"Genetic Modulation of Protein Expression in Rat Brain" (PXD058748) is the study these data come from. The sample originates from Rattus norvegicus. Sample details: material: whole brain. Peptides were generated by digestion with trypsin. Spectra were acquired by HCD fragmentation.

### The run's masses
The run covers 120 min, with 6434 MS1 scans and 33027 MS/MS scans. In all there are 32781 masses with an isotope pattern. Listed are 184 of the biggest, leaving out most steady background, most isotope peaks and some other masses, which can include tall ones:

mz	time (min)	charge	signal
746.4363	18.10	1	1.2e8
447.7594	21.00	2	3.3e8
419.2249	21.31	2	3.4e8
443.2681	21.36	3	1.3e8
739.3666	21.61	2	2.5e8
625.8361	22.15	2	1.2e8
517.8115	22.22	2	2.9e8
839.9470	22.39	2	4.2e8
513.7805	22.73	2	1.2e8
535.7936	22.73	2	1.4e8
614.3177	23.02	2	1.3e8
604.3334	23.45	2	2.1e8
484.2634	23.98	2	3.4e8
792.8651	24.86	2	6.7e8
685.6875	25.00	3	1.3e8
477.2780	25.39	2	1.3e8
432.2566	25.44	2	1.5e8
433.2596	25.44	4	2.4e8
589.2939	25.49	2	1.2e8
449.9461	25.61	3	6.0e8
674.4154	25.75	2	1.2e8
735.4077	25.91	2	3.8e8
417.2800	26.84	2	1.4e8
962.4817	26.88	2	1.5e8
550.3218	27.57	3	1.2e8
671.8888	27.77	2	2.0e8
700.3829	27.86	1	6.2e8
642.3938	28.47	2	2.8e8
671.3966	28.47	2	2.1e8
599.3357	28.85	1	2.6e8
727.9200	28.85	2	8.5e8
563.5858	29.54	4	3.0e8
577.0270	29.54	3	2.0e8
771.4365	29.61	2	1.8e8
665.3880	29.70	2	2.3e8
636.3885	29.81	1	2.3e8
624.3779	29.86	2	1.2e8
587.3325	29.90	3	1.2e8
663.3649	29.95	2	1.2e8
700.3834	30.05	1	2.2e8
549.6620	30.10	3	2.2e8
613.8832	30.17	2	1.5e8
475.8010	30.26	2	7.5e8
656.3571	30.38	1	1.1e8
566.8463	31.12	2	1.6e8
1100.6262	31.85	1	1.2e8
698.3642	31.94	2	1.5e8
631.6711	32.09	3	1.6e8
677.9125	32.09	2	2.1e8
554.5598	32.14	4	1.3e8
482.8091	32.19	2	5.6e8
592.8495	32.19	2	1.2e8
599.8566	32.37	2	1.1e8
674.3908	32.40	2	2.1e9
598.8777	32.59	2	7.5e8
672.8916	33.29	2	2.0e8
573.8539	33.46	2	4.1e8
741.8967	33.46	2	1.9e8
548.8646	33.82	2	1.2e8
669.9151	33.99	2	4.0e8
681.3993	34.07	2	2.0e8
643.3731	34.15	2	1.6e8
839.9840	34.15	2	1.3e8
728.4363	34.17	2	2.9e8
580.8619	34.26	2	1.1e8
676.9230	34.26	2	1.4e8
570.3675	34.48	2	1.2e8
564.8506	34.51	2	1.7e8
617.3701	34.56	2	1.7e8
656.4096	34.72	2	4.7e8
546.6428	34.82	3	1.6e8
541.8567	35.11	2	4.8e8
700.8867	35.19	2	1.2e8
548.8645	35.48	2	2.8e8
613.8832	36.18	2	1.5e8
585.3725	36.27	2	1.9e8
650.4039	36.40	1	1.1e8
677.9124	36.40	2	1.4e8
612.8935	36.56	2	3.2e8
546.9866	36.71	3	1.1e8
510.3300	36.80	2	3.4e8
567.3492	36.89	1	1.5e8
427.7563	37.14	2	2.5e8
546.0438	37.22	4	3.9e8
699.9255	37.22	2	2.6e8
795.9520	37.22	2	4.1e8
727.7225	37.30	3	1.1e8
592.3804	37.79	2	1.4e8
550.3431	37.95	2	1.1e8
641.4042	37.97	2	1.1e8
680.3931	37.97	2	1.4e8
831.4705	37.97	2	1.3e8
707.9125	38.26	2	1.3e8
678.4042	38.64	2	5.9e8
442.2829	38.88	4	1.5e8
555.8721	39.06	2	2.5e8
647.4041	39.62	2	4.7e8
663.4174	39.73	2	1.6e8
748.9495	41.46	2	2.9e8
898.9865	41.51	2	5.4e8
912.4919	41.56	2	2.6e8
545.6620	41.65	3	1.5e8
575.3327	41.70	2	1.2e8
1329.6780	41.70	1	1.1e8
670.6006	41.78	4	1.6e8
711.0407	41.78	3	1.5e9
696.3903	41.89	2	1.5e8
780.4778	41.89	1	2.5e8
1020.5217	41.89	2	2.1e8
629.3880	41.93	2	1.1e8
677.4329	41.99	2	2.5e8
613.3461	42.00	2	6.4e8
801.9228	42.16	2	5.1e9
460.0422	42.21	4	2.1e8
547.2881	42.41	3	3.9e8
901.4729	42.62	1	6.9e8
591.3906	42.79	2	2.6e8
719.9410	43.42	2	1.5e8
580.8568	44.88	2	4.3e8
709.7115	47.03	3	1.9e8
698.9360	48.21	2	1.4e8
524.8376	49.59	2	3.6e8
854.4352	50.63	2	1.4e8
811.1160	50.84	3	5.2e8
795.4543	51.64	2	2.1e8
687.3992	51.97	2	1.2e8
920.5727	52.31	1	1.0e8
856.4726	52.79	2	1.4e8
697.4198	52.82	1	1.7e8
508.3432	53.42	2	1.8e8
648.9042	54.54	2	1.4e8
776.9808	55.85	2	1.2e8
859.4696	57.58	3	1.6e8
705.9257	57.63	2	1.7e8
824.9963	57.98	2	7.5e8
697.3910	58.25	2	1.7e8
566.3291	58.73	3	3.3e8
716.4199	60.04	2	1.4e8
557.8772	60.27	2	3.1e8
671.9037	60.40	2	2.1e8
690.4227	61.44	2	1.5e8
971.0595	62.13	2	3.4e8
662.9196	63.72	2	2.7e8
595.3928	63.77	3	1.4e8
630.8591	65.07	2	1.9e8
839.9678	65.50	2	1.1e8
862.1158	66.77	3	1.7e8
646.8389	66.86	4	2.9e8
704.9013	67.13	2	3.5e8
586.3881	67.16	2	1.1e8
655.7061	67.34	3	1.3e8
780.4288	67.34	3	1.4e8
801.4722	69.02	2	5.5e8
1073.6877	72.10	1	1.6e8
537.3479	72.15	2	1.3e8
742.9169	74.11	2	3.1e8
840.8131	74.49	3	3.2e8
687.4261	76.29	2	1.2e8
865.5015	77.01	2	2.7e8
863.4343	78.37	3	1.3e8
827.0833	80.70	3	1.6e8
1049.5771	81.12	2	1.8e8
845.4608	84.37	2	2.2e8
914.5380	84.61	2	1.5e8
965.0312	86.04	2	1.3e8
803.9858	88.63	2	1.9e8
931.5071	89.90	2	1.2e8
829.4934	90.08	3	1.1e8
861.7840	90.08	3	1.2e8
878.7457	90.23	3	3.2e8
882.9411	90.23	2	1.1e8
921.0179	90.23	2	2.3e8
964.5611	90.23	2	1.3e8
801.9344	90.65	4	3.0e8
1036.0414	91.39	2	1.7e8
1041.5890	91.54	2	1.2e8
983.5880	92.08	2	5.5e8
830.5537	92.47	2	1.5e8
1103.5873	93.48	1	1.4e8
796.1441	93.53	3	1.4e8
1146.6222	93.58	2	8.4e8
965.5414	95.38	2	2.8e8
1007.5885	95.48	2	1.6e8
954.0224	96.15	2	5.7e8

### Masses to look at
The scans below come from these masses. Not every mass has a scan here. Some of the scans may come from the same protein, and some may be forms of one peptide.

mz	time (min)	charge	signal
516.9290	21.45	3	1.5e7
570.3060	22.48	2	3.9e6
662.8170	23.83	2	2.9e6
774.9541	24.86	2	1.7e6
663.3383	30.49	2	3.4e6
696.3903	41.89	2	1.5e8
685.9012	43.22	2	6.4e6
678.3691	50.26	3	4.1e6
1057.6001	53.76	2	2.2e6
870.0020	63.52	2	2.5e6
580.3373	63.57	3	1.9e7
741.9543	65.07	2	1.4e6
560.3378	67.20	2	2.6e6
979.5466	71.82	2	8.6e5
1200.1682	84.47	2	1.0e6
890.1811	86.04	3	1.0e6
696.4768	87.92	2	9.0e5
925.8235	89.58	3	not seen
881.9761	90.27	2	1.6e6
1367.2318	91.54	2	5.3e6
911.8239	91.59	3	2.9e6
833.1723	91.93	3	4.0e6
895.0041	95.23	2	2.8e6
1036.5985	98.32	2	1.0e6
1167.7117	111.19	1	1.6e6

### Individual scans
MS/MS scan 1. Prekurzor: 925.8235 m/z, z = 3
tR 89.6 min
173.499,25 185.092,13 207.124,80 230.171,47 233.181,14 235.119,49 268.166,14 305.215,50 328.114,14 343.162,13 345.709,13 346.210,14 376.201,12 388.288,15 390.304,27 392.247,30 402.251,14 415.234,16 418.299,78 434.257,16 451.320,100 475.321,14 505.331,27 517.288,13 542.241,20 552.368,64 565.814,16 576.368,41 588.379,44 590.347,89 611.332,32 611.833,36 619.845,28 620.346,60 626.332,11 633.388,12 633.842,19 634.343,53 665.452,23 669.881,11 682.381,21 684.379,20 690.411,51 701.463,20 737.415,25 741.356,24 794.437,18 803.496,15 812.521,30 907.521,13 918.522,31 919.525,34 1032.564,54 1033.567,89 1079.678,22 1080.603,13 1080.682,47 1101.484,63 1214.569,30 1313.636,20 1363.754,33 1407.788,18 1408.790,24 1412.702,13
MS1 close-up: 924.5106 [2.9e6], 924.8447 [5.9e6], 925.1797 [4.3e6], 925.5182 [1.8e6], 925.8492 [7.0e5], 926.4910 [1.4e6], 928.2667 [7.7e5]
Call: [+304.2071]-EFC[+57.0215]TDSGLVVPSVSYELHK[+304.2071]
Match confidence: confident
Not ruled out: none
Protein: Enhancer of mRNA-decapping protein 3 (Edc3, F1M7Z1)
Assigned peaks: 451.32 y1, 1101.48 b7, 305.22 cleaved tag, 588.38 y2, 1363.75 y9, 1214.57 b8, 741.36 b3, 682.38 y9^2, 1313.64 b9, 701.46 y3, 434.26 b1, 1080.60 y6, 1412.70 b10

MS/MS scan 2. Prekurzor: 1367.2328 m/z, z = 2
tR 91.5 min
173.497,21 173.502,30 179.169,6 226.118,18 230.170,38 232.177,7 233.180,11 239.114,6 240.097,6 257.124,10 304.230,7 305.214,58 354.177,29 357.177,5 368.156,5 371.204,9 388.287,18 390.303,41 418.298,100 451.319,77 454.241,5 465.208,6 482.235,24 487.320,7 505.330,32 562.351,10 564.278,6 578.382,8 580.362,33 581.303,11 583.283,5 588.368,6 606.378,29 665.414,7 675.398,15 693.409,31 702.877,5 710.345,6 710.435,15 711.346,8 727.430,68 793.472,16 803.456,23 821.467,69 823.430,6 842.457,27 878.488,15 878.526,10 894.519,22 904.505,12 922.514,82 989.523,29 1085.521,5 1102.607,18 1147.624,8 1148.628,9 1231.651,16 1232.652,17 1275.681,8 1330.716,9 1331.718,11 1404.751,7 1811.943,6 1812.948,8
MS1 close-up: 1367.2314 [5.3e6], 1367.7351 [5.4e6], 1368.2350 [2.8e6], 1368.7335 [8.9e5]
Call: [+304.2071]-LSTSQTPQQQVELFDFEK[+304.2071]
Match confidence: confident
Not ruled out: none
Protein: Carnitine O-palmitoyltransferase 1, liver isoform (Cpt1a, P32198)
Assigned peaks: 418.30 b1, 922.51 b6, 451.32 y1, 821.47 b5, 727.43 y3, 305.21 cleaved tag, 390.30 a1, 580.36 y2, 505.33 b2, 693.41 b4, 606.38 b3, 989.52 y5, 354.18 internal-PQQ, 842.46 y4, 482.24 internal-PQQQ, 803.46 b5-18, 894.52 a6, 226.12 internal-PQ, 1102.61 y6, 1232.65 y7 iso1, 793.47 a5, 1231.65 y7, 675.40 b4-18, 904.51 b6-18, 581.30 internal-PQQQV, 1331.72 y8 iso1, 562.35 y2-18, 257.12 internal-QQ, 1148.63 b8 iso1, 1330.72 y8, 1812.95 y12 iso1, 578.38 a3, 1275.68 b9, 1147.62 b8, 665.41 a4, 487.32 b2-18, 1811.94 y12, 710.35 internal-PQQQVE, 588.37 b3-18, 357.18 internal-QVE

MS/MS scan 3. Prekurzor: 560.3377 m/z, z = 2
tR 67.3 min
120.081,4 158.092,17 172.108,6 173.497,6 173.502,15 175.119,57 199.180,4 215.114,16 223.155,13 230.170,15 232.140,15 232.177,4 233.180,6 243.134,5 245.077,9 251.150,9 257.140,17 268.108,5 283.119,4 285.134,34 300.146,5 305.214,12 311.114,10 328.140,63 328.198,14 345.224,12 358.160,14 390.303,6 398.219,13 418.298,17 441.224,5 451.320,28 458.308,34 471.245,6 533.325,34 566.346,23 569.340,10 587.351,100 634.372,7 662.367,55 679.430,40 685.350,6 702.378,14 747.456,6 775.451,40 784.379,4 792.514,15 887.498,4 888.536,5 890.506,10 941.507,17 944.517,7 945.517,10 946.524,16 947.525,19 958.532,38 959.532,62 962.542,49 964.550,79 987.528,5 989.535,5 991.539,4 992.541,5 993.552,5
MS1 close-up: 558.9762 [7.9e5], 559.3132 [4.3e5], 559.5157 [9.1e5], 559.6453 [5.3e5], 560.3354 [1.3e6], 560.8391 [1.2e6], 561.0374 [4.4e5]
Call: [+304.2071]-LDELIGR
Match confidence: fairly confident
Not ruled out: [+304.2071]-LDELLGR - doubtful
Protein: Guanylate cyclase soluble subunit alpha-2 (Gucy1a2, Q9WVI4)
Assigned peaks, assuming the first: 587.35 y5, 175.12 y1, 662.37 b3, 775.45 b4, 458.31 y4, 533.33 b2, 158.09 y1-17, 418.30 b1, 215.11 y2-17, 232.14 y2, 702.38 y6, 328.20 y3-17, 358.16 internal-DEL, 305.21 cleaved tag, 345.22 y3, 569.34 y5-18, 634.37 a3, 471.25 internal-DELI, 685.35 y6-17, 390.30 a1, 747.46 a4, 888.54 b5

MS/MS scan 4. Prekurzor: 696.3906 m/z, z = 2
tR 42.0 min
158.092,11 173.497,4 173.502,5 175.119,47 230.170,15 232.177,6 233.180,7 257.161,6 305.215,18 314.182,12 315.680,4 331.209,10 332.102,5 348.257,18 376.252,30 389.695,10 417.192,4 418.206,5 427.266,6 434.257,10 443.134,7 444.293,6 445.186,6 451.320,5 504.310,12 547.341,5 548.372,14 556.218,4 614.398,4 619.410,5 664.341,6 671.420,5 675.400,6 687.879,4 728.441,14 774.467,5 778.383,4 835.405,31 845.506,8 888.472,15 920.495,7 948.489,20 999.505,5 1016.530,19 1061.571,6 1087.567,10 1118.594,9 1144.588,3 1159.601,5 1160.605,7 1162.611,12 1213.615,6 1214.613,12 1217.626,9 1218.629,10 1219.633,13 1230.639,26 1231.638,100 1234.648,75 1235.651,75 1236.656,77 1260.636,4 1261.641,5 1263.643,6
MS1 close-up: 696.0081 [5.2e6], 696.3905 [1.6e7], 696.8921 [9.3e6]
Call: [+304.2071]-AQC[+57.0215]GGGLLGVR
Match confidence: confident
Not ruled out: none
Protein: Versican core protein (Vcan, D4A8Y6)
Assigned peaks: 175.12 y1, 835.41 b6, 376.25 b1, 948.49 b7, 1016.53 y10, 348.26 a1, 305.22 cleaved tag, 888.47 y9, 728.44 y8, 504.31 b2, 314.18 y3-17, 158.09 y1-17, 331.21 y3, 1118.59 b9, 920.50 a7, 427.27 y4-17, 664.34 b3, 257.16 y2-17, 444.29 y4, 1061.57 b8, 671.42 y7, 332.10 internal-C[+57.0215]GGG, 999.51 y10-17, 687.88 precursor-17^2, 614.40 y6, 778.38 b5

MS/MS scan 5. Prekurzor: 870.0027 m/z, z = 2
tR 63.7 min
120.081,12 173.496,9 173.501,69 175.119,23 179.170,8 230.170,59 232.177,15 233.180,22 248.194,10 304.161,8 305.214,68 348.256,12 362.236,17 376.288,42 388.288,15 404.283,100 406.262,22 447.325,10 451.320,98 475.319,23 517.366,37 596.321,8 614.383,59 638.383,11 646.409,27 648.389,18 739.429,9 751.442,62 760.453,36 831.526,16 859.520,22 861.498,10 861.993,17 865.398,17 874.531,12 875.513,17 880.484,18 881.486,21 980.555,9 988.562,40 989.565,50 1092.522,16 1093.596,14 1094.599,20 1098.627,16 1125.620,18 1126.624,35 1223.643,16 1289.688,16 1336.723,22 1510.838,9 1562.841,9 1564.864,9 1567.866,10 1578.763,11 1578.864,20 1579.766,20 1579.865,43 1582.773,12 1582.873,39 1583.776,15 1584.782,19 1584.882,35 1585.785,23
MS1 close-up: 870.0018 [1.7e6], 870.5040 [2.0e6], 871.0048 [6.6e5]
Call: [+304.2071]-VLENVEHYK[+304.2071]
Match confidence: confident
Not ruled out: none
Protein: Alpha-1,3/1,6-mannosyltransferase ALG2 (Alg2, A6KJG8)
Assigned peaks: 404.28 b1, 451.32 y1, 305.21 cleaved tag, 751.44 y3, 614.38 y2, 989.57 b6 iso1, 376.29 a1, 988.56 b6, 517.37 b2, 760.45 b4, 646.41 b3, 859.52 b5, 1125.62 b7, 880.48 y4, 831.53 a5, 1093.60 y6

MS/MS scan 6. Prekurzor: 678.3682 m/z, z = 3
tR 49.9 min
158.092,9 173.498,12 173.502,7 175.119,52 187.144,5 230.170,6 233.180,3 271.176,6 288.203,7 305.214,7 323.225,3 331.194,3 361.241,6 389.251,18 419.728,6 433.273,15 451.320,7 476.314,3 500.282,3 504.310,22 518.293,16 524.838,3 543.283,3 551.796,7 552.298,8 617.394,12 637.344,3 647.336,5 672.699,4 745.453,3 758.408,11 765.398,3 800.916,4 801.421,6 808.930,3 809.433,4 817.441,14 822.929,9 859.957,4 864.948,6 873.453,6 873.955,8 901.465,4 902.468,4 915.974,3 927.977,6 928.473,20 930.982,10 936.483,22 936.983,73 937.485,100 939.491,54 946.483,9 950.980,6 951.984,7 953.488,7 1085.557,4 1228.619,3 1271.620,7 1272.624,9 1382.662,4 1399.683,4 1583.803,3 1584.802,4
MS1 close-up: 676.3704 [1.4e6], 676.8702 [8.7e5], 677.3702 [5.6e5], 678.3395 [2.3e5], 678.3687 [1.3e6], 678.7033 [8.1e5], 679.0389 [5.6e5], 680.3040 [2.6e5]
Call: [+304.2071]-QALQGEREGLEETLR
Match confidence: confident
Not ruled out: none
Protein: Neurofilament light polypeptide (Nefl, P19527)
Assigned peaks: 175.12 y1, 504.31 b2, 928.47 y8-18, 389.25 y3, 518.29 y4, 433.27 b1, 817.44 y7, 617.39 b3, 758.41 b11^2, 822.93 b12^2, 946.48 y8, 1272.62 y11-17 iso1, 158.09 y1-17, 552.30 y9^2 iso1, 873.96 b13^2 iso1, 551.80 y9^2, 305.21 cleaved tag, 1271.62 y11-17, 288.20 y2, 801.42 y14^2 iso1, 873.45 b13^2, 271.18 y2-17, 647.34 y5, 672.70 precursor-17^3, 1584.80 y14-17 iso1, 1399.68 y12-17, 800.92 y14^2, 1085.56 y9-17, 637.34 b9^2, 765.40 y13^2, 1583.80 y14-17, 500.28 y4-18, 476.31 a2, 745.45 b4, 543.28 y9-17^2

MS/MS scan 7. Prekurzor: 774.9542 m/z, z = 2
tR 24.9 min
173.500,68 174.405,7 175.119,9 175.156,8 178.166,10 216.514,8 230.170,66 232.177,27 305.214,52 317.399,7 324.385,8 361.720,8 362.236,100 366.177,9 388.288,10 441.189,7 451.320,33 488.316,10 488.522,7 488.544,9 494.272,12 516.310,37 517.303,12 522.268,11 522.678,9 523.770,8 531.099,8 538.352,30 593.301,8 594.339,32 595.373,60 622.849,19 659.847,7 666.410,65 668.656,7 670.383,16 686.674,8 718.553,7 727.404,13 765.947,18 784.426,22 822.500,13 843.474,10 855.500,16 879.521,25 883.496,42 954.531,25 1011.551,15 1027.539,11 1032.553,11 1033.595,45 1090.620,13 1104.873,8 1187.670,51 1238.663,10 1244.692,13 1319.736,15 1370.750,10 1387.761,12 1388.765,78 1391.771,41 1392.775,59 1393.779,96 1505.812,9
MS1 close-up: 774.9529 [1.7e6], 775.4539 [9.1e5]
Call: [+304.2071]-GPGPGGGVAGSK[+304.2071]
Match confidence: confident
Not ruled out: none
Protein: ArfGAP with FG repeats 2 (Agfg2, A0A8I6GAX8)
Assigned peaks: 362.24 b1, 666.41 y4, 595.37 y3, 305.21 cleaved tag, 1187.67 y11, 1033.60 y9, 883.50 b8, 516.31 b3, 451.32 y1, 594.34 y11^2, 538.35 y2, 954.53 b9, 879.52 y7, 784.43 b7, 765.95 precursor-18^2, 855.50 a8, 670.38 b5, 1011.55 b10, 1090.62 y10, 822.50 y6, 727.40 b6, 517.30 y9^2, 488.32 a3, 366.18 internal-PGPGG

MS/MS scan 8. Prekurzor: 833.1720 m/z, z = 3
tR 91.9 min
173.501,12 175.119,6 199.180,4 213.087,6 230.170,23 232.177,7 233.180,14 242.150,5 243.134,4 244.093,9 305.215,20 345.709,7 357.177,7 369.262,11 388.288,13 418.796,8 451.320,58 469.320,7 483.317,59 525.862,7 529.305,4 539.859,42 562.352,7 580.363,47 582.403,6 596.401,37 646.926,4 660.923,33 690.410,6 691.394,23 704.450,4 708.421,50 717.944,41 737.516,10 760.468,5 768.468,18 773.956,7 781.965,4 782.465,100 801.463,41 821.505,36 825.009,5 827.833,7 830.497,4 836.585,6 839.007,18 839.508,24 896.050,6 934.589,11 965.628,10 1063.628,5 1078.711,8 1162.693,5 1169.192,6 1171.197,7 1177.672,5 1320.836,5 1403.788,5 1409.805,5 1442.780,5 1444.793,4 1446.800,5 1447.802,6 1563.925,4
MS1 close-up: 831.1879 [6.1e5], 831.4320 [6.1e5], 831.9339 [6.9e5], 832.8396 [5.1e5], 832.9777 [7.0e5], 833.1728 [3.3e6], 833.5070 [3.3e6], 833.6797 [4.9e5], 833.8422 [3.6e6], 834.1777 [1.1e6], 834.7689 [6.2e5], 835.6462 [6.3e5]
Call: [+304.2071]-K[+304.2071]VEILENEIIQEK[+304.2071]
Match confidence: confident
Not ruled out: none
Protein: Coiled coil domain containing 88A (Ccdc88a, A0ABK0LW68)
Assigned peaks: 782.47 b8^2, 483.32 b3^2, 451.32 y1, 708.42 y3, 580.36 y2, 539.86 b4^2, 717.94 b7^2, 596.40 b5^2, 821.51 y4, 660.92 b6^2, 839.51 b9^2 iso1, 691.39 y3-17, 305.22 cleaved tag, 839.01 b9^2, 934.59 y5, 369.26 b1^2, 965.63 b3, 737.52 b1, 244.09 internal-EN, 418.80 b2^2, 1078.71 b4, 773.96 b8-17^2, 562.35 y2-18, 357.18 internal-LEN, 345.71 y3-18^2, 690.41 y3-18, 836.59 b2, 1177.67 y7, 1320.84 b6, 1063.63 y6, 242.15 internal-IQ, 243.13 internal-EI, 1563.93 b8, 830.50 b9-17^2

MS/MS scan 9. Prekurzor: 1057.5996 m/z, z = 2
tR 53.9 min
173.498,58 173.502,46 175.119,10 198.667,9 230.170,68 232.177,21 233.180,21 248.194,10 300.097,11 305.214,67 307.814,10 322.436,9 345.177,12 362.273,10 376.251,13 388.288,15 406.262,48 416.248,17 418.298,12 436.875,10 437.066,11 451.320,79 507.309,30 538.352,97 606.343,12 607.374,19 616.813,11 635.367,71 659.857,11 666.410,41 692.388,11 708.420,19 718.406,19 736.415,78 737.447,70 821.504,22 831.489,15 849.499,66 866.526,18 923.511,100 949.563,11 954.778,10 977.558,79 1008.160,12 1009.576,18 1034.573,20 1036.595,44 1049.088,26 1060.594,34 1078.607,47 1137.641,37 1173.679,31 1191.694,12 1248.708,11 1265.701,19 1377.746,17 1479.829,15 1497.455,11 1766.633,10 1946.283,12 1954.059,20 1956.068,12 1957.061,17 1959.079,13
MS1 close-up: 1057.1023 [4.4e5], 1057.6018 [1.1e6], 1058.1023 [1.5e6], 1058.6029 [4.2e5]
Call: [+304.2071]-TTQTLQTLGEAQSK[+304.2071]
Match confidence: confident
Not ruled out: none
Protein: Myb-binding protein 1A (Mybbp1a, O35821)
Assigned peaks: 923.51 y6, 538.35 y2, 451.32 y1, 977.56 b6, 736.42 b4, 635.37 b3, 737.45 y4, 305.21 cleaved tag, 849.50 b5, 406.26 b1, 1078.61 b7, 1036.60 y7, 666.41 y3, 1137.64 y8, 1060.59 b7-18, 1173.68 b8-18, 507.31 b2, 1049.09 precursor-17^2, 821.50 a5, 718.41 b4-18, 708.42 a4, 607.37 a3, 1265.70 y9, 1377.75 b10, 1479.83 y11, 831.49 b5-18, 1191.69 b8, 1248.71 b9, 949.56 a6

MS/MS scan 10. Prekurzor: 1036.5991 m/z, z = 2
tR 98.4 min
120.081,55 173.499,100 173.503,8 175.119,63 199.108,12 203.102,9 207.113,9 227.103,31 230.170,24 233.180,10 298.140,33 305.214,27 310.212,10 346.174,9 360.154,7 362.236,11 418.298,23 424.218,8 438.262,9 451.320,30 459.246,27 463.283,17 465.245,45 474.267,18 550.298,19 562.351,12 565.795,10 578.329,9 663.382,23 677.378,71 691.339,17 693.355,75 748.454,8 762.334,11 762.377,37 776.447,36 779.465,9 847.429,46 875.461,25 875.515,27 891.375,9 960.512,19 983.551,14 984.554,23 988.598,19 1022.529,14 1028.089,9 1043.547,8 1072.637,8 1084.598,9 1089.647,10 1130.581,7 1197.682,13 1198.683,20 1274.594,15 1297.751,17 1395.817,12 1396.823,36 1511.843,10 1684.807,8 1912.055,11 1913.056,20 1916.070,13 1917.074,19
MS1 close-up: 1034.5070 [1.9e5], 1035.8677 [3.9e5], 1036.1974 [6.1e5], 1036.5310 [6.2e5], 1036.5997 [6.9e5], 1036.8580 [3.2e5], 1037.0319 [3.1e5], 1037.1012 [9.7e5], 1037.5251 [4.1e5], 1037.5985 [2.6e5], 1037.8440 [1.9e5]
Call: [+304.2071]-GTVDVVLTPLVAEALDR
Match confidence: confident
Not ruled out: none
Protein: Bridge-like lipid transfer protein family member 1 (Bltp1, F1LVK0)
Assigned peaks: 677.38 b4, 175.12 y1, 776.45 b5, 875.52 b6, 305.21 cleaved tag, 988.60 b7, 474.27 y4, 463.28 b2, 983.55 y9, 1197.68 y11, 1395.82 y13, 562.35 b3, 362.24 b1, 1089.65 b8, 310.21 internal-PLV, 1028.09 precursor-17^2, 1084.60 y10, 748.45 a5

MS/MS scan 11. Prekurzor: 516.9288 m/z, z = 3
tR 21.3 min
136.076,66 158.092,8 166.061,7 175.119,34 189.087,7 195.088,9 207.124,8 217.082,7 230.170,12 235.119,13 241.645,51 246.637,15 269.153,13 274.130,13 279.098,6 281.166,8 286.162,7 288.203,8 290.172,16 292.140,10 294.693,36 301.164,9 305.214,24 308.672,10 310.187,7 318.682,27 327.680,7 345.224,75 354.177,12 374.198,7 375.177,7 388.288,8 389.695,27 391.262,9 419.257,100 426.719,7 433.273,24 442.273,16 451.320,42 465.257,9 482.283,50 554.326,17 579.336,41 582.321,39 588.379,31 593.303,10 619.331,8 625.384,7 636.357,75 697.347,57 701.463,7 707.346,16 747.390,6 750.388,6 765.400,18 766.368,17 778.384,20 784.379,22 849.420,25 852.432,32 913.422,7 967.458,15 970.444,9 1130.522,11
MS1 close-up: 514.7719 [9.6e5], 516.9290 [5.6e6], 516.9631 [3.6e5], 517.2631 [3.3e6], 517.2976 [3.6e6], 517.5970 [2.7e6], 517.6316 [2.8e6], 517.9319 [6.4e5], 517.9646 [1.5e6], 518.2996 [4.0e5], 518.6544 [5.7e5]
Call: [+304.2071]-NYDSEGPHGLR
Match confidence: confident
Not ruled out: none
Protein: Gamma-glutamylaminecyclotransferase (Ggact, Q4KM86)
Assigned peaks: 419.26 b1, 345.22 y3, 636.36 y6, 136.08 immonium Y, 697.35 b3, 241.65 y4^2, 482.28 y4, 579.34 y5, 582.32 b2, 175.12 y1, 852.43 y8, 318.68 y6^2, 305.21 cleaved tag, 784.38 b4, 765.40 y7, 554.33 a2, 766.37 b4-18, 290.17 y5^2, 967.46 y9, 235.12 internal-PH, 1130.52 y10, 292.14 internal-GPH, 391.26 a1, 970.44 b6, 465.26 y4-17, 195.09 internal-HG, 619.33 y6-17, 158.09 y1-17, 288.20 y2, 207.12 internal-PH-28, 374.20 y7-18^2, 913.42 b5, 217.08 internal-SE, 189.09 internal-SE-28, 426.72 y8^2, 747.39 y7-18, 279.10 internal-YD

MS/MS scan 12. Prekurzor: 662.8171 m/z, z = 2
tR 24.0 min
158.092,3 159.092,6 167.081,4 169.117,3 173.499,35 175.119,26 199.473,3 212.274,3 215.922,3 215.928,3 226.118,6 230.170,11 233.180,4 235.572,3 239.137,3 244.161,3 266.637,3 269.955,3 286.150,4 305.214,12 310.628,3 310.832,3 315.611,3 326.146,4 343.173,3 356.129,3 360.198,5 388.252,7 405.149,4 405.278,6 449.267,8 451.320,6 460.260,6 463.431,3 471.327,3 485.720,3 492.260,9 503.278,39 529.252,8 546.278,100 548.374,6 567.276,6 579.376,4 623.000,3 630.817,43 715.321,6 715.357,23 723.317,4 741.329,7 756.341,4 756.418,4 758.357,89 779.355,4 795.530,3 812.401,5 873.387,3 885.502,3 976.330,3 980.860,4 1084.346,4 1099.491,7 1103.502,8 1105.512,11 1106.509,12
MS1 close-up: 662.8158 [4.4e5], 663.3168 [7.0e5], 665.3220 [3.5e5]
Call: [+304.2071]-M[+15.9949]DPDWGQR
Match confidence: confident
Not ruled out: none
Protein: C2CD2-like (C2cd2l, F7EUW3)
Assigned peaks: 546.28 y4, 758.36 y6, 630.82 precursor-64^2, 503.28 b2-64, 175.12 y1, 715.36 b4-64, 305.21 cleaved tag, 529.25 y4-17, 741.33 y6-17, 159.09 immonium W, 567.28 b2, 360.20 y3, 779.36 b4, 286.15 y2-17, 343.17 y3-17, 873.39 y7, 158.09 y1-17

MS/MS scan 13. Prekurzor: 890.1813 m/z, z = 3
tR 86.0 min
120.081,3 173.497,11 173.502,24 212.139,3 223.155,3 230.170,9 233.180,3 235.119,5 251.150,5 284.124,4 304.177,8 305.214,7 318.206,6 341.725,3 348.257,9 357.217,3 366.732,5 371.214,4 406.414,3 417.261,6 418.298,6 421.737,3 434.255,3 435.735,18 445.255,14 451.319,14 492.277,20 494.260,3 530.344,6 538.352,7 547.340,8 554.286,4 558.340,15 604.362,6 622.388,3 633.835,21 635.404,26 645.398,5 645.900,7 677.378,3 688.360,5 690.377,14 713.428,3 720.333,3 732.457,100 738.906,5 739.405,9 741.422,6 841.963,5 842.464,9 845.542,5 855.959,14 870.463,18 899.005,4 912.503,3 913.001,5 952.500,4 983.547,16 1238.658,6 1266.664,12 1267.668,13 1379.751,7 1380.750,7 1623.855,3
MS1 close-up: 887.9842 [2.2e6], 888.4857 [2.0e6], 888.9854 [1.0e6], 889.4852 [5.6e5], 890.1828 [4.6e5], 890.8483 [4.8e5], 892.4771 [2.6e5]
Call: [+304.2071]-LEGHELPADLPPHLIPPSK[+304.2071]
Match confidence: confident
Not ruled out: none
Protein: EH domain-containing protein 1 (Ehd1, Q641Z6)
Assigned peaks: 732.46 y4, 635.40 y3, 633.84 b9^2, 492.28 b6^2, 435.74 b5^2, 870.46 b5, 983.55 b6, 558.34 internal-PPHLI, 451.32 y1, 445.26 internal-LPPH, 690.38 b10^2, 855.96 b13^2, 1267.67 b9 iso1, 1266.66 b9, 842.46 a5, 547.34 b2, 645.90 y9^2 iso1, 1380.75 b10 iso1, 305.21 cleaved tag, 1379.75 b10, 538.35 y2, 418.30 b1, 741.42 b4, 604.36 b3, 318.21 y3^2, 845.54 y5, 235.12 internal-PH, 366.73 y4^2, 913.00 b14^2 iso1, 645.40 y9^2, 738.91 b11^2, 251.15 internal-HL, 371.21 b4^2, 284.12 internal-PAD, 494.26 internal-PADLP, 713.43 a4, 912.50 b14^2, 223.16 internal-HL-28

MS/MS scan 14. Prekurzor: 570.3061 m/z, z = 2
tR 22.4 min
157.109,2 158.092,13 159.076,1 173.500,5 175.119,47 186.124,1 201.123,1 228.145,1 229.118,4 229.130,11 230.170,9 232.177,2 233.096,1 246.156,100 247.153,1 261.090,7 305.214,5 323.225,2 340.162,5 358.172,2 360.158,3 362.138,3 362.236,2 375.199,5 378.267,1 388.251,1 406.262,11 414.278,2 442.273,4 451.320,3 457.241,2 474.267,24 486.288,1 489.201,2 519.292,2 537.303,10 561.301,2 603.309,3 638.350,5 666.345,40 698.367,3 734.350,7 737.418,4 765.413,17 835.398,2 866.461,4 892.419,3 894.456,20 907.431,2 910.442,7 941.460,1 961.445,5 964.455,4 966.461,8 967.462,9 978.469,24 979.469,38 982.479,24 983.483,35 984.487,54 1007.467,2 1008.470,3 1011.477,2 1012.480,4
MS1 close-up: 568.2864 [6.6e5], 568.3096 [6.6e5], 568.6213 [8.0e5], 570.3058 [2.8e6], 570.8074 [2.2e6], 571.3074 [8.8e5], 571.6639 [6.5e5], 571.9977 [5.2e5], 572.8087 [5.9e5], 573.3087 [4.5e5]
Call: [+304.2071]-TMEVEAR
Match confidence: confident
Not ruled out: none
Protein: Copine-1 (Cpne1, D4A1R8)
Assigned peaks: 246.16 y2, 175.12 y1, 666.35 b3, 474.27 y4, 894.46 b5, 765.41 b4, 158.09 y1-17, 406.26 b1, 229.13 y2-17, 537.30 b2, 261.09 internal-ME, 734.35 y6, 305.21 cleaved tag, 375.20 y3, 638.35 a3, 737.42 a4, 229.12 internal-EV, 866.46 a5, 603.31 y5, 360.16 internal-MEV, 489.20 internal-MEVE, 358.17 y3-17, 561.30 precursor-18^2, 519.29 b2-18, 457.24 y4-17, 157.11 y1-18, 233.10 internal-ME-28, 378.27 a1, 228.15 y2-18, 201.12 internal-EV-28

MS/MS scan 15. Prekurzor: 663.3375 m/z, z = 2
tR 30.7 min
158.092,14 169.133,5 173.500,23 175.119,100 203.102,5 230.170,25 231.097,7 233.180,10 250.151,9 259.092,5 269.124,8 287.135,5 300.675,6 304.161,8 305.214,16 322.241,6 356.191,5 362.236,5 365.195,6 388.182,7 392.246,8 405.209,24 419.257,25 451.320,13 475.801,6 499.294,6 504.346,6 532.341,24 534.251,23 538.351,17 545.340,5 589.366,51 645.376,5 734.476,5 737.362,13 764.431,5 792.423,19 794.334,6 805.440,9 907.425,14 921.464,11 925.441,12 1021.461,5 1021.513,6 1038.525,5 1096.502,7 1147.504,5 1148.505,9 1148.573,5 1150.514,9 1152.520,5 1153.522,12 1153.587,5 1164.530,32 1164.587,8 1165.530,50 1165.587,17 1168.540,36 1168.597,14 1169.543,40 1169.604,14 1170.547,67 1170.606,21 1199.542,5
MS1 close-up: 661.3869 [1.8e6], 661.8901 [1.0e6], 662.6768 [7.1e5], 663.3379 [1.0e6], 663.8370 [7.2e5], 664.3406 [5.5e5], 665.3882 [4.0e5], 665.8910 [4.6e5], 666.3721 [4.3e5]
Call: [+304.2071]-NIMEETER
Match confidence: confident
Not ruled out: none
Protein: Ring finger protein 214 (Rnf214, D4A3V4)
Assigned peaks: 175.12 y1, 419.26 b1, 532.34 b2, 405.21 y3, 534.25 y4, 792.42 b4, 305.21 cleaved tag, 158.09 y1-17, 907.43 y7, 921.46 b5, 304.16 y2, 388.18 y3-17, 504.35 a2, 794.33 y6, 645.38 b3-18, 287.14 y2-17, 764.43 a4
Another precursor seems to contribute: [+304.2071]-SETDTSLIR [z=2] - 589.37 y5, 737.36 b4, 805.44 y7, 925.44 b6, 1038.53 b7

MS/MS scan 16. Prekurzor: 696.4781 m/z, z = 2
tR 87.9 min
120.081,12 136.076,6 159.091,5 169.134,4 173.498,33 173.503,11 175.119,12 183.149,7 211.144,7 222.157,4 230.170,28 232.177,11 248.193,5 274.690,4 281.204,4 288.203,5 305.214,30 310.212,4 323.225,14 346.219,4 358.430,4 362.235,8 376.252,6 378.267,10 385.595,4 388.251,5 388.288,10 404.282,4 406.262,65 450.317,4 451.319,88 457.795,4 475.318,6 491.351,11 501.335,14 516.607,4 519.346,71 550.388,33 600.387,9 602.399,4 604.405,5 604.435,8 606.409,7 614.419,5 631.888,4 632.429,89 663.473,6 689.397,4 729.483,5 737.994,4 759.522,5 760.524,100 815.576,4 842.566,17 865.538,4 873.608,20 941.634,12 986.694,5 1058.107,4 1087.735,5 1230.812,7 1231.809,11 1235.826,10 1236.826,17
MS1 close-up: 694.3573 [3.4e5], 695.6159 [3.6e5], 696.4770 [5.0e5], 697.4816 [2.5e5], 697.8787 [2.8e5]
Call: [+304.2071]-TLLPVLK[+304.2071]
Match confidence: doubtful
Not ruled out: [+304.2071]-LTLPVIK[+304.2071] - doubtful; [+304.2071]-TLPLLVK[+304.2071] - doubtful
Assigned peaks, assuming the first: 760.52 y4, 632.43 b3, 451.32 y1, 519.35 b2, 406.26 b1, 305.21 cleaved tag, 873.61 y5, 501.34 b2-18, 941.63 b6, 491.35 a2, 378.27 a1, 604.44 a3, 211.14 internal-LP, 183.15 internal-LP-28, 663.47 y3, 614.42 b3-18, 986.69 y6, 729.48 b4, 310.21 internal-LPV

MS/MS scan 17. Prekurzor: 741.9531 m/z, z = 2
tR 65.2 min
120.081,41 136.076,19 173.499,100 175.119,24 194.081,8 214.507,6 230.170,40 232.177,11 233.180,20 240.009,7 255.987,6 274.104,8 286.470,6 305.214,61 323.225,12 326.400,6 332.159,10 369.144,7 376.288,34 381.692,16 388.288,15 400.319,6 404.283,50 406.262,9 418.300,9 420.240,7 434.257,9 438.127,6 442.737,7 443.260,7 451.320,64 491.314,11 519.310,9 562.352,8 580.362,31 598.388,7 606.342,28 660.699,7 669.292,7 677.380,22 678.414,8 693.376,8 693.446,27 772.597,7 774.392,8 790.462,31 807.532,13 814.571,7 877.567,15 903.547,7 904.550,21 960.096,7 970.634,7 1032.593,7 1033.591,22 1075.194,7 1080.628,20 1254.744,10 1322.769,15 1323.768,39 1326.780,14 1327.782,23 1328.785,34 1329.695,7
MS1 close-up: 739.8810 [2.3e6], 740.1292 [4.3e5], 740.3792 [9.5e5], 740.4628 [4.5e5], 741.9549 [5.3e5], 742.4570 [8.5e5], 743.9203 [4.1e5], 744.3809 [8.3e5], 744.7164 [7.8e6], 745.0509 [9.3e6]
Call: [+304.2071]-VSDALLEK[+304.2071]
Match confidence: confident
Not ruled out: none
Protein: 5-hydroxytryptamine receptor 1B (Htr1b, P28564)
Assigned peaks: 451.32 y1, 305.21 cleaved tag, 404.28 b1, 376.29 a1, 790.46 b5, 580.36 y2, 606.34 b3, 693.45 y3, 677.38 b4, 877.57 y5, 491.31 b2, 562.35 y2-18, 274.10 internal-SDA, 903.55 b6, 1032.59 b7

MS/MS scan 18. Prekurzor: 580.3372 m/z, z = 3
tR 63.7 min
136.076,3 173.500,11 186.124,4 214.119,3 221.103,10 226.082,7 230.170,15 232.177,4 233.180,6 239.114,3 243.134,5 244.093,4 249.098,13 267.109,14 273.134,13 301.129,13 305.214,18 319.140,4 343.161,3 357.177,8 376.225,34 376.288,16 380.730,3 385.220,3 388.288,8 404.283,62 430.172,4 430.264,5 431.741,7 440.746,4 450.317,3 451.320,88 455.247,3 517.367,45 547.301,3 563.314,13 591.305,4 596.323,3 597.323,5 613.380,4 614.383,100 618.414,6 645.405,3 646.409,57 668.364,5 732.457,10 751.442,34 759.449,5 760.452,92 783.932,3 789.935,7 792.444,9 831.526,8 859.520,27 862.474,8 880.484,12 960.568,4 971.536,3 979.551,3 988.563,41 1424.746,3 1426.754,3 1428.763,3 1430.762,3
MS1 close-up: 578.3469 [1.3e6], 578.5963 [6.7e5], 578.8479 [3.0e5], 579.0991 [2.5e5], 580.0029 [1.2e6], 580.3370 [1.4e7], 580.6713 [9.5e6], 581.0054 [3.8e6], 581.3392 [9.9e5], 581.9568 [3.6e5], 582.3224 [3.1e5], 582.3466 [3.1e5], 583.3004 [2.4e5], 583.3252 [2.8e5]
Same neutral mass as scan 5, in a different charge state and at about the same time. Recurring here: that scan's b3, b4, b5, b6, y1, y2, y3 and y4.
Call: [+304.2071]-VLENVEHYK[+304.2071]
Match confidence: confident
Not ruled out: none
Protein: Alpha-1,3/1,6-mannosyltransferase ALG2 (Alg2, A6KJG8)
Assigned peaks: 614.38 y2, 760.45 b4, 451.32 y1, 404.28 b1, 646.41 b3, 517.37 b2, 988.56 b6, 751.44 y3, 376.23 y3^2, 859.52 b5, 305.21 cleaved tag, 376.29 a1, 267.11 internal-EH, 563.31 b7^2, 249.10 internal-EH-18, 273.13 internal-HY-28, 301.13 internal-HY, 880.48 y4, 732.46 a4, 831.53 a5, 862.47 y4-18, 357.18 internal-LEN, 431.74 y4-18^2, 226.08 internal-EN-18, 618.41 a3, 243.13 internal-LE, 668.36 y8^2, 960.57 a6, 244.09 internal-EN, 186.12 internal-NV-28, 440.75 y4^2, 430.17 internal-EHY, 979.55 y5, 214.12 internal-NV, 547.30 y6^2, 239.11 internal-EH-28, 136.08 immonium Y, 343.16 internal-ENV, 971.54 b6-17

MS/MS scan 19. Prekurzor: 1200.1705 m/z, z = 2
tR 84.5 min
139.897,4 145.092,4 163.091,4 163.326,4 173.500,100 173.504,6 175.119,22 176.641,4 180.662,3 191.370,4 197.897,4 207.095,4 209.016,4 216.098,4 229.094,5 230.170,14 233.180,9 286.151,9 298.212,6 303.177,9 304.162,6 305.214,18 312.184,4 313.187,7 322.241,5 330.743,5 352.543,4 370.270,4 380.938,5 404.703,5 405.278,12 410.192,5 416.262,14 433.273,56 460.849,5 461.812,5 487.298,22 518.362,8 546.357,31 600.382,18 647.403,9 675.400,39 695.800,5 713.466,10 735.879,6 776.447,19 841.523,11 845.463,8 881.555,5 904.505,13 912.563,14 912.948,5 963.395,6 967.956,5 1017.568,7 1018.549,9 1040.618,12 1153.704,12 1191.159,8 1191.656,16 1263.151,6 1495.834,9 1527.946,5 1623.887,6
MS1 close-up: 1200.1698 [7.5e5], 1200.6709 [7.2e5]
Call: [+304.2071]-QLETQNNNLQAQILALQR
Match confidence: confident
Not ruled out: none
Protein: Coiled coil domain containing 88A (Ccdc88a, A0ABK0LW68)
Assigned peaks: 433.27 b1, 675.40 b3, 546.36 b2, 175.12 y1, 487.30 y4, 776.45 b4, 305.21 cleaved tag, 600.38 y5, 1191.66 precursor-17^2, 912.56 y8, 416.26 y3, 904.51 b5, 1153.70 y10, 1040.62 y9, 405.28 a1, 841.52 y7, 713.47 y6, 1495.83 y13, 647.40 a3, 286.15 y2-17, 1018.55 b6, 303.18 y2, 518.36 a2, 1191.16 precursor-18^2, 313.19 internal-LQA, 1623.89 y14, 298.21 internal-ILA, 229.09 internal-NN

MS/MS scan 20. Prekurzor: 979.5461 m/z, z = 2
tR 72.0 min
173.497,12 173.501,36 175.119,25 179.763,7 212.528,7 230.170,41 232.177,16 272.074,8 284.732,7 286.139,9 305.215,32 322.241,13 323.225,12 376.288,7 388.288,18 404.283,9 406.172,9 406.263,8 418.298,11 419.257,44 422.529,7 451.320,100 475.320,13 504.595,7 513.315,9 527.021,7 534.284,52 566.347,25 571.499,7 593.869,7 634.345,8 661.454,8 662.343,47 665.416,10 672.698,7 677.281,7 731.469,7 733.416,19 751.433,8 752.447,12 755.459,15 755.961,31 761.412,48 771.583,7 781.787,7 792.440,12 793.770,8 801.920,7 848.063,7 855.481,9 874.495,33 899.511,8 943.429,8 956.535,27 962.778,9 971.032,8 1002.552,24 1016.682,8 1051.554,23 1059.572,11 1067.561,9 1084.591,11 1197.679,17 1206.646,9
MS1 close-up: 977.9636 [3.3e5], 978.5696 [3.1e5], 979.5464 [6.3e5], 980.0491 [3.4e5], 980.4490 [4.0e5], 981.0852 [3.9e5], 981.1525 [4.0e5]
Call: [+304.2071]-NDQVLQGFSVDK[+304.2071]
Match confidence: confident
Not ruled out: none
Protein: E3 ubiquitin-protein ligase (Ubr3, D4A7F0)
Assigned peaks: 451.32 y1, 534.28 b2, 761.41 b4, 662.34 b3, 419.26 b1, 874.50 b5, 305.22 cleaved tag, 956.54 y6, 566.35 y2, 1002.55 b6, 733.42 a4, 1197.68 y8, 752.45 y4, 1084.59 y7, 1059.57 b7, 665.42 y3, 1067.56 y7-17, 1206.65 b8, 634.35 a3, 971.03 precursor-17^2, 899.51 y5

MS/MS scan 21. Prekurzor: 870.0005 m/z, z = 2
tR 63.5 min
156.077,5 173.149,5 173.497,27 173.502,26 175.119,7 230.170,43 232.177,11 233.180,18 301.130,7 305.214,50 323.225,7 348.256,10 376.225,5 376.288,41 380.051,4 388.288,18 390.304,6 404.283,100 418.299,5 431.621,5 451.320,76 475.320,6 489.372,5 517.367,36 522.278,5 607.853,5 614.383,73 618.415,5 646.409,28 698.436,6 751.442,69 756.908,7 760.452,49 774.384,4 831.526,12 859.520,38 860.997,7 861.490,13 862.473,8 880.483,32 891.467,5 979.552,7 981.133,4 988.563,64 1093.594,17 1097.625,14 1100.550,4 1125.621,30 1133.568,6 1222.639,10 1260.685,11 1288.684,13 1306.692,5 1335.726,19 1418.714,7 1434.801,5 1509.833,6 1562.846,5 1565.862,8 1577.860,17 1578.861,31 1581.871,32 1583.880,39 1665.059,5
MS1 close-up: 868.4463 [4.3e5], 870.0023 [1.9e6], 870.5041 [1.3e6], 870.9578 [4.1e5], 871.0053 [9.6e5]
The same neutral mass as scan 18, at another charge and at about the same time. Recurring here: that scan's b4, b5, b6, y1, y2, y3, y4 and y5.
Call: [+304.2071]-VLENVEHYK[+304.2071]
Match confidence: confident
Not ruled out: none
Protein: Alpha-1,3/1,6-mannosyltransferase ALG2 (Alg2, A6KJG8)
Assigned peaks: 404.28 b1, 451.32 y1, 614.38 y2, 751.44 y3, 988.56 b6, 305.21 cleaved tag, 760.45 b4, 376.29 a1, 859.52 b5, 517.37 b2, 880.48 y4, 1125.62 b7, 646.41 b3, 1335.73 y8, 1093.59 y6, 1097.63 a7, 1288.68 b8, 861.49 precursor-17^2, 831.53 a5, 1260.69 a8, 1222.64 y7, 862.47 y4-18, 301.13 internal-HY, 979.55 y5, 861.00 precursor-18^2, 489.37 a2, 618.42 a3

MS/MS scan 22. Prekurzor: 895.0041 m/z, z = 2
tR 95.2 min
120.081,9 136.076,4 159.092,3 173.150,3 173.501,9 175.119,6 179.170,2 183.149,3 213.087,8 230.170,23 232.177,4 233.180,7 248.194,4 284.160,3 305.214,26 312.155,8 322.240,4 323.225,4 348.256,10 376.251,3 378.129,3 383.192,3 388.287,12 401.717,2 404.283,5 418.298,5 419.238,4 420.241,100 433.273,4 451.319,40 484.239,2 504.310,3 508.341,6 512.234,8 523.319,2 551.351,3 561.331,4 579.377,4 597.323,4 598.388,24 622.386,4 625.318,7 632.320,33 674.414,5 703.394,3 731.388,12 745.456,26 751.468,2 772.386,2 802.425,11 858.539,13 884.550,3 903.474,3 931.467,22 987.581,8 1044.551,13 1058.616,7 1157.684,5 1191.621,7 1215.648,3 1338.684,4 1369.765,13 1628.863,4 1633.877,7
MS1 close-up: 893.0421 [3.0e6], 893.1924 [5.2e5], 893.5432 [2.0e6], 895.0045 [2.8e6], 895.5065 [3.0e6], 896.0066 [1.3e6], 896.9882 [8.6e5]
Call: [+304.2071]-DPDVAELFFK[+304.2071]
Match confidence: confident
Not ruled out: none
Protein: Isoform 2 of Serine/threonine-protein kinase TAO2 (Taok2, Q9JLS3-2) (or a close relative)
Assigned peaks: 420.24 b1, 451.32 y1, 632.32 b3, 305.21 cleaved tag, 745.46 y3, 598.39 y2, 931.47 b6, 858.54 y4, 1369.77 y9, 1044.55 b7, 731.39 b4, 802.43 b5, 120.08 immonium F, 312.16 internal-PDV, 987.58 y5, 512.23 internal-PDVAE, 213.09 internal-PD, 1191.62 b8, 1058.62 y6, 625.32 internal-PDVAEL, 1157.68 y7, 1338.68 b9, 383.19 internal-PDVA, 903.47 a6, 703.39 a4

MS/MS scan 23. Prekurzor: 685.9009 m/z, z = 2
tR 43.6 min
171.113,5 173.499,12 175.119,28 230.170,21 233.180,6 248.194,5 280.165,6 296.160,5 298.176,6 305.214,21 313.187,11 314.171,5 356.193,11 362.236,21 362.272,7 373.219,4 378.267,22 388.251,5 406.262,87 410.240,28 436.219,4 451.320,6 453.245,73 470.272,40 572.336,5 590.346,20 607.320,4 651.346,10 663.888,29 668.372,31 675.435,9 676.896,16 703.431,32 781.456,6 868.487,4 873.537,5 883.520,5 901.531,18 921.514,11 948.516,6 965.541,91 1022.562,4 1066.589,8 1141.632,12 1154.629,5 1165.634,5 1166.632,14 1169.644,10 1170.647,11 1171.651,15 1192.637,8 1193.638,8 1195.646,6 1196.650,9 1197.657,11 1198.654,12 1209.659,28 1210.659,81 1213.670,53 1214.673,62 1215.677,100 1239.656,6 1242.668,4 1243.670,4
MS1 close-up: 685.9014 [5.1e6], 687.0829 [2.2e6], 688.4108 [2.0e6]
Call: [+304.2071]-TPSLPTPPTR
Match confidence: confident
Not ruled out: none
Protein: Microtubule-associated protein tau (Mapt, P19332)
Assigned peaks: 965.54 y9, 406.26 b1, 453.25 y4-17, 470.27 y4, 703.43 b4, 668.37 y6, 175.12 y1, 378.27 a1, 305.21 cleaved tag, 590.35 b3, 901.53 b6, 676.90 precursor-18^2, 356.19 y3-17, 651.35 y6-17, 675.44 a4, 280.17 internal-PSL-18, 948.52 y9-17, 781.46 y7, 298.18 internal-PSL, 873.54 a6, 572.34 b3-18, 296.16 internal-PTP, 883.52 b6-18, 868.49 y8, 373.22 y3

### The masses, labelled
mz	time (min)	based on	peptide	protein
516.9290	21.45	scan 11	[+304.2071]-NYDSEGPHGLR	Ggact
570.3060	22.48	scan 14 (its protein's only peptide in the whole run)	[+304.2071]-TMEVEAR	Cpne1 (rests on one peptide)
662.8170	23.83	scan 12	[+304.2071]-M[+15.9949]DPDWGQR	C2cd2l
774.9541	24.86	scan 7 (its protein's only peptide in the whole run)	[+304.2071]-GPGPGGGVAGSK[+304.2071]	Agfg2 (rests on one peptide)
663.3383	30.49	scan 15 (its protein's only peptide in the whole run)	[+304.2071]-NIMEETER	Rnf214 (rests on one peptide)
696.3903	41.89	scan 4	[+304.2071]-AQC[+57.0215]GGGLLGVR	Vcan
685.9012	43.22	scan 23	[+304.2071]-TPSLPTPPTR	Mapt
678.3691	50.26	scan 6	[+304.2071]-QALQGEREGLEETLR	Nefl
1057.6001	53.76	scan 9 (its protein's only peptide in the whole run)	[+304.2071]-TTQTLQTLGEAQSK[+304.2071]	Mybbp1a (rests on one peptide)
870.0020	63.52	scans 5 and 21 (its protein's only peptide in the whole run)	[+304.2071]-VLENVEHYK[+304.2071]	Alg2 (rests on one peptide)
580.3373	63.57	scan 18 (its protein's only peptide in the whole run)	[+304.2071]-VLENVEHYK[+304.2071]	Alg2 (rests on one peptide)
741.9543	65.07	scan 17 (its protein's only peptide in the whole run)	[+304.2071]-VSDALLEK[+304.2071]	Htr1b (rests on one peptide)
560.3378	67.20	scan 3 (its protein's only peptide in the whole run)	[+304.2071]-LDELIGR	Gucy1a2 (rests on one peptide)
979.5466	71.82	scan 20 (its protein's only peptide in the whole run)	[+304.2071]-NDQVLQGFSVDK[+304.2071]	Ubr3 (rests on one peptide)
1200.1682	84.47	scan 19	[+304.2071]-QLETQNNNLQAQILALQR	Ccdc88a
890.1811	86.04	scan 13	[+304.2071]-LEGHELPADLPPHLIPPSK[+304.2071]	Ehd1
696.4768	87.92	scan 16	[+304.2071]-TLLPVLK[+304.2071] (only a guess)	-
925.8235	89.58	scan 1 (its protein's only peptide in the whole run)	[+304.2071]-EFC[+57.0215]TDSGLVVPSVSYELHK[+304.2071]	Edc3 (rests on one peptide)
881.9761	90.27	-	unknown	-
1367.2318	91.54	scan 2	[+304.2071]-LSTSQTPQQQVELFDFEK[+304.2071]	Cpt1a
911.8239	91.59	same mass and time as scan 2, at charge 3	[+304.2071]-LSTSQTPQQQVELFDFEK[+304.2071]	Cpt1a
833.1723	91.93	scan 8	[+304.2071]-K[+304.2071]VEILENEIIQEK[+304.2071]	Ccdc88a
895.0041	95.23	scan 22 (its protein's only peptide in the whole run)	[+304.2071]-DPDVAELFFK[+304.2071]	Taok2 (or a close relative) (rests on one peptide)
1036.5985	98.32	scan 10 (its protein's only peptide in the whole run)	[+304.2071]-GTVDVVLTPLVAEALDR	Bltp1 (rests on one peptide)
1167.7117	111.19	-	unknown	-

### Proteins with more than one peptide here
- Scans 8 and 19: 2 peptides of Coiled coil domain containing 88A (Ccdc88a, A0ABK0LW68). These scans cover residues 506-518 and 1071-1088 of its 2016 residues.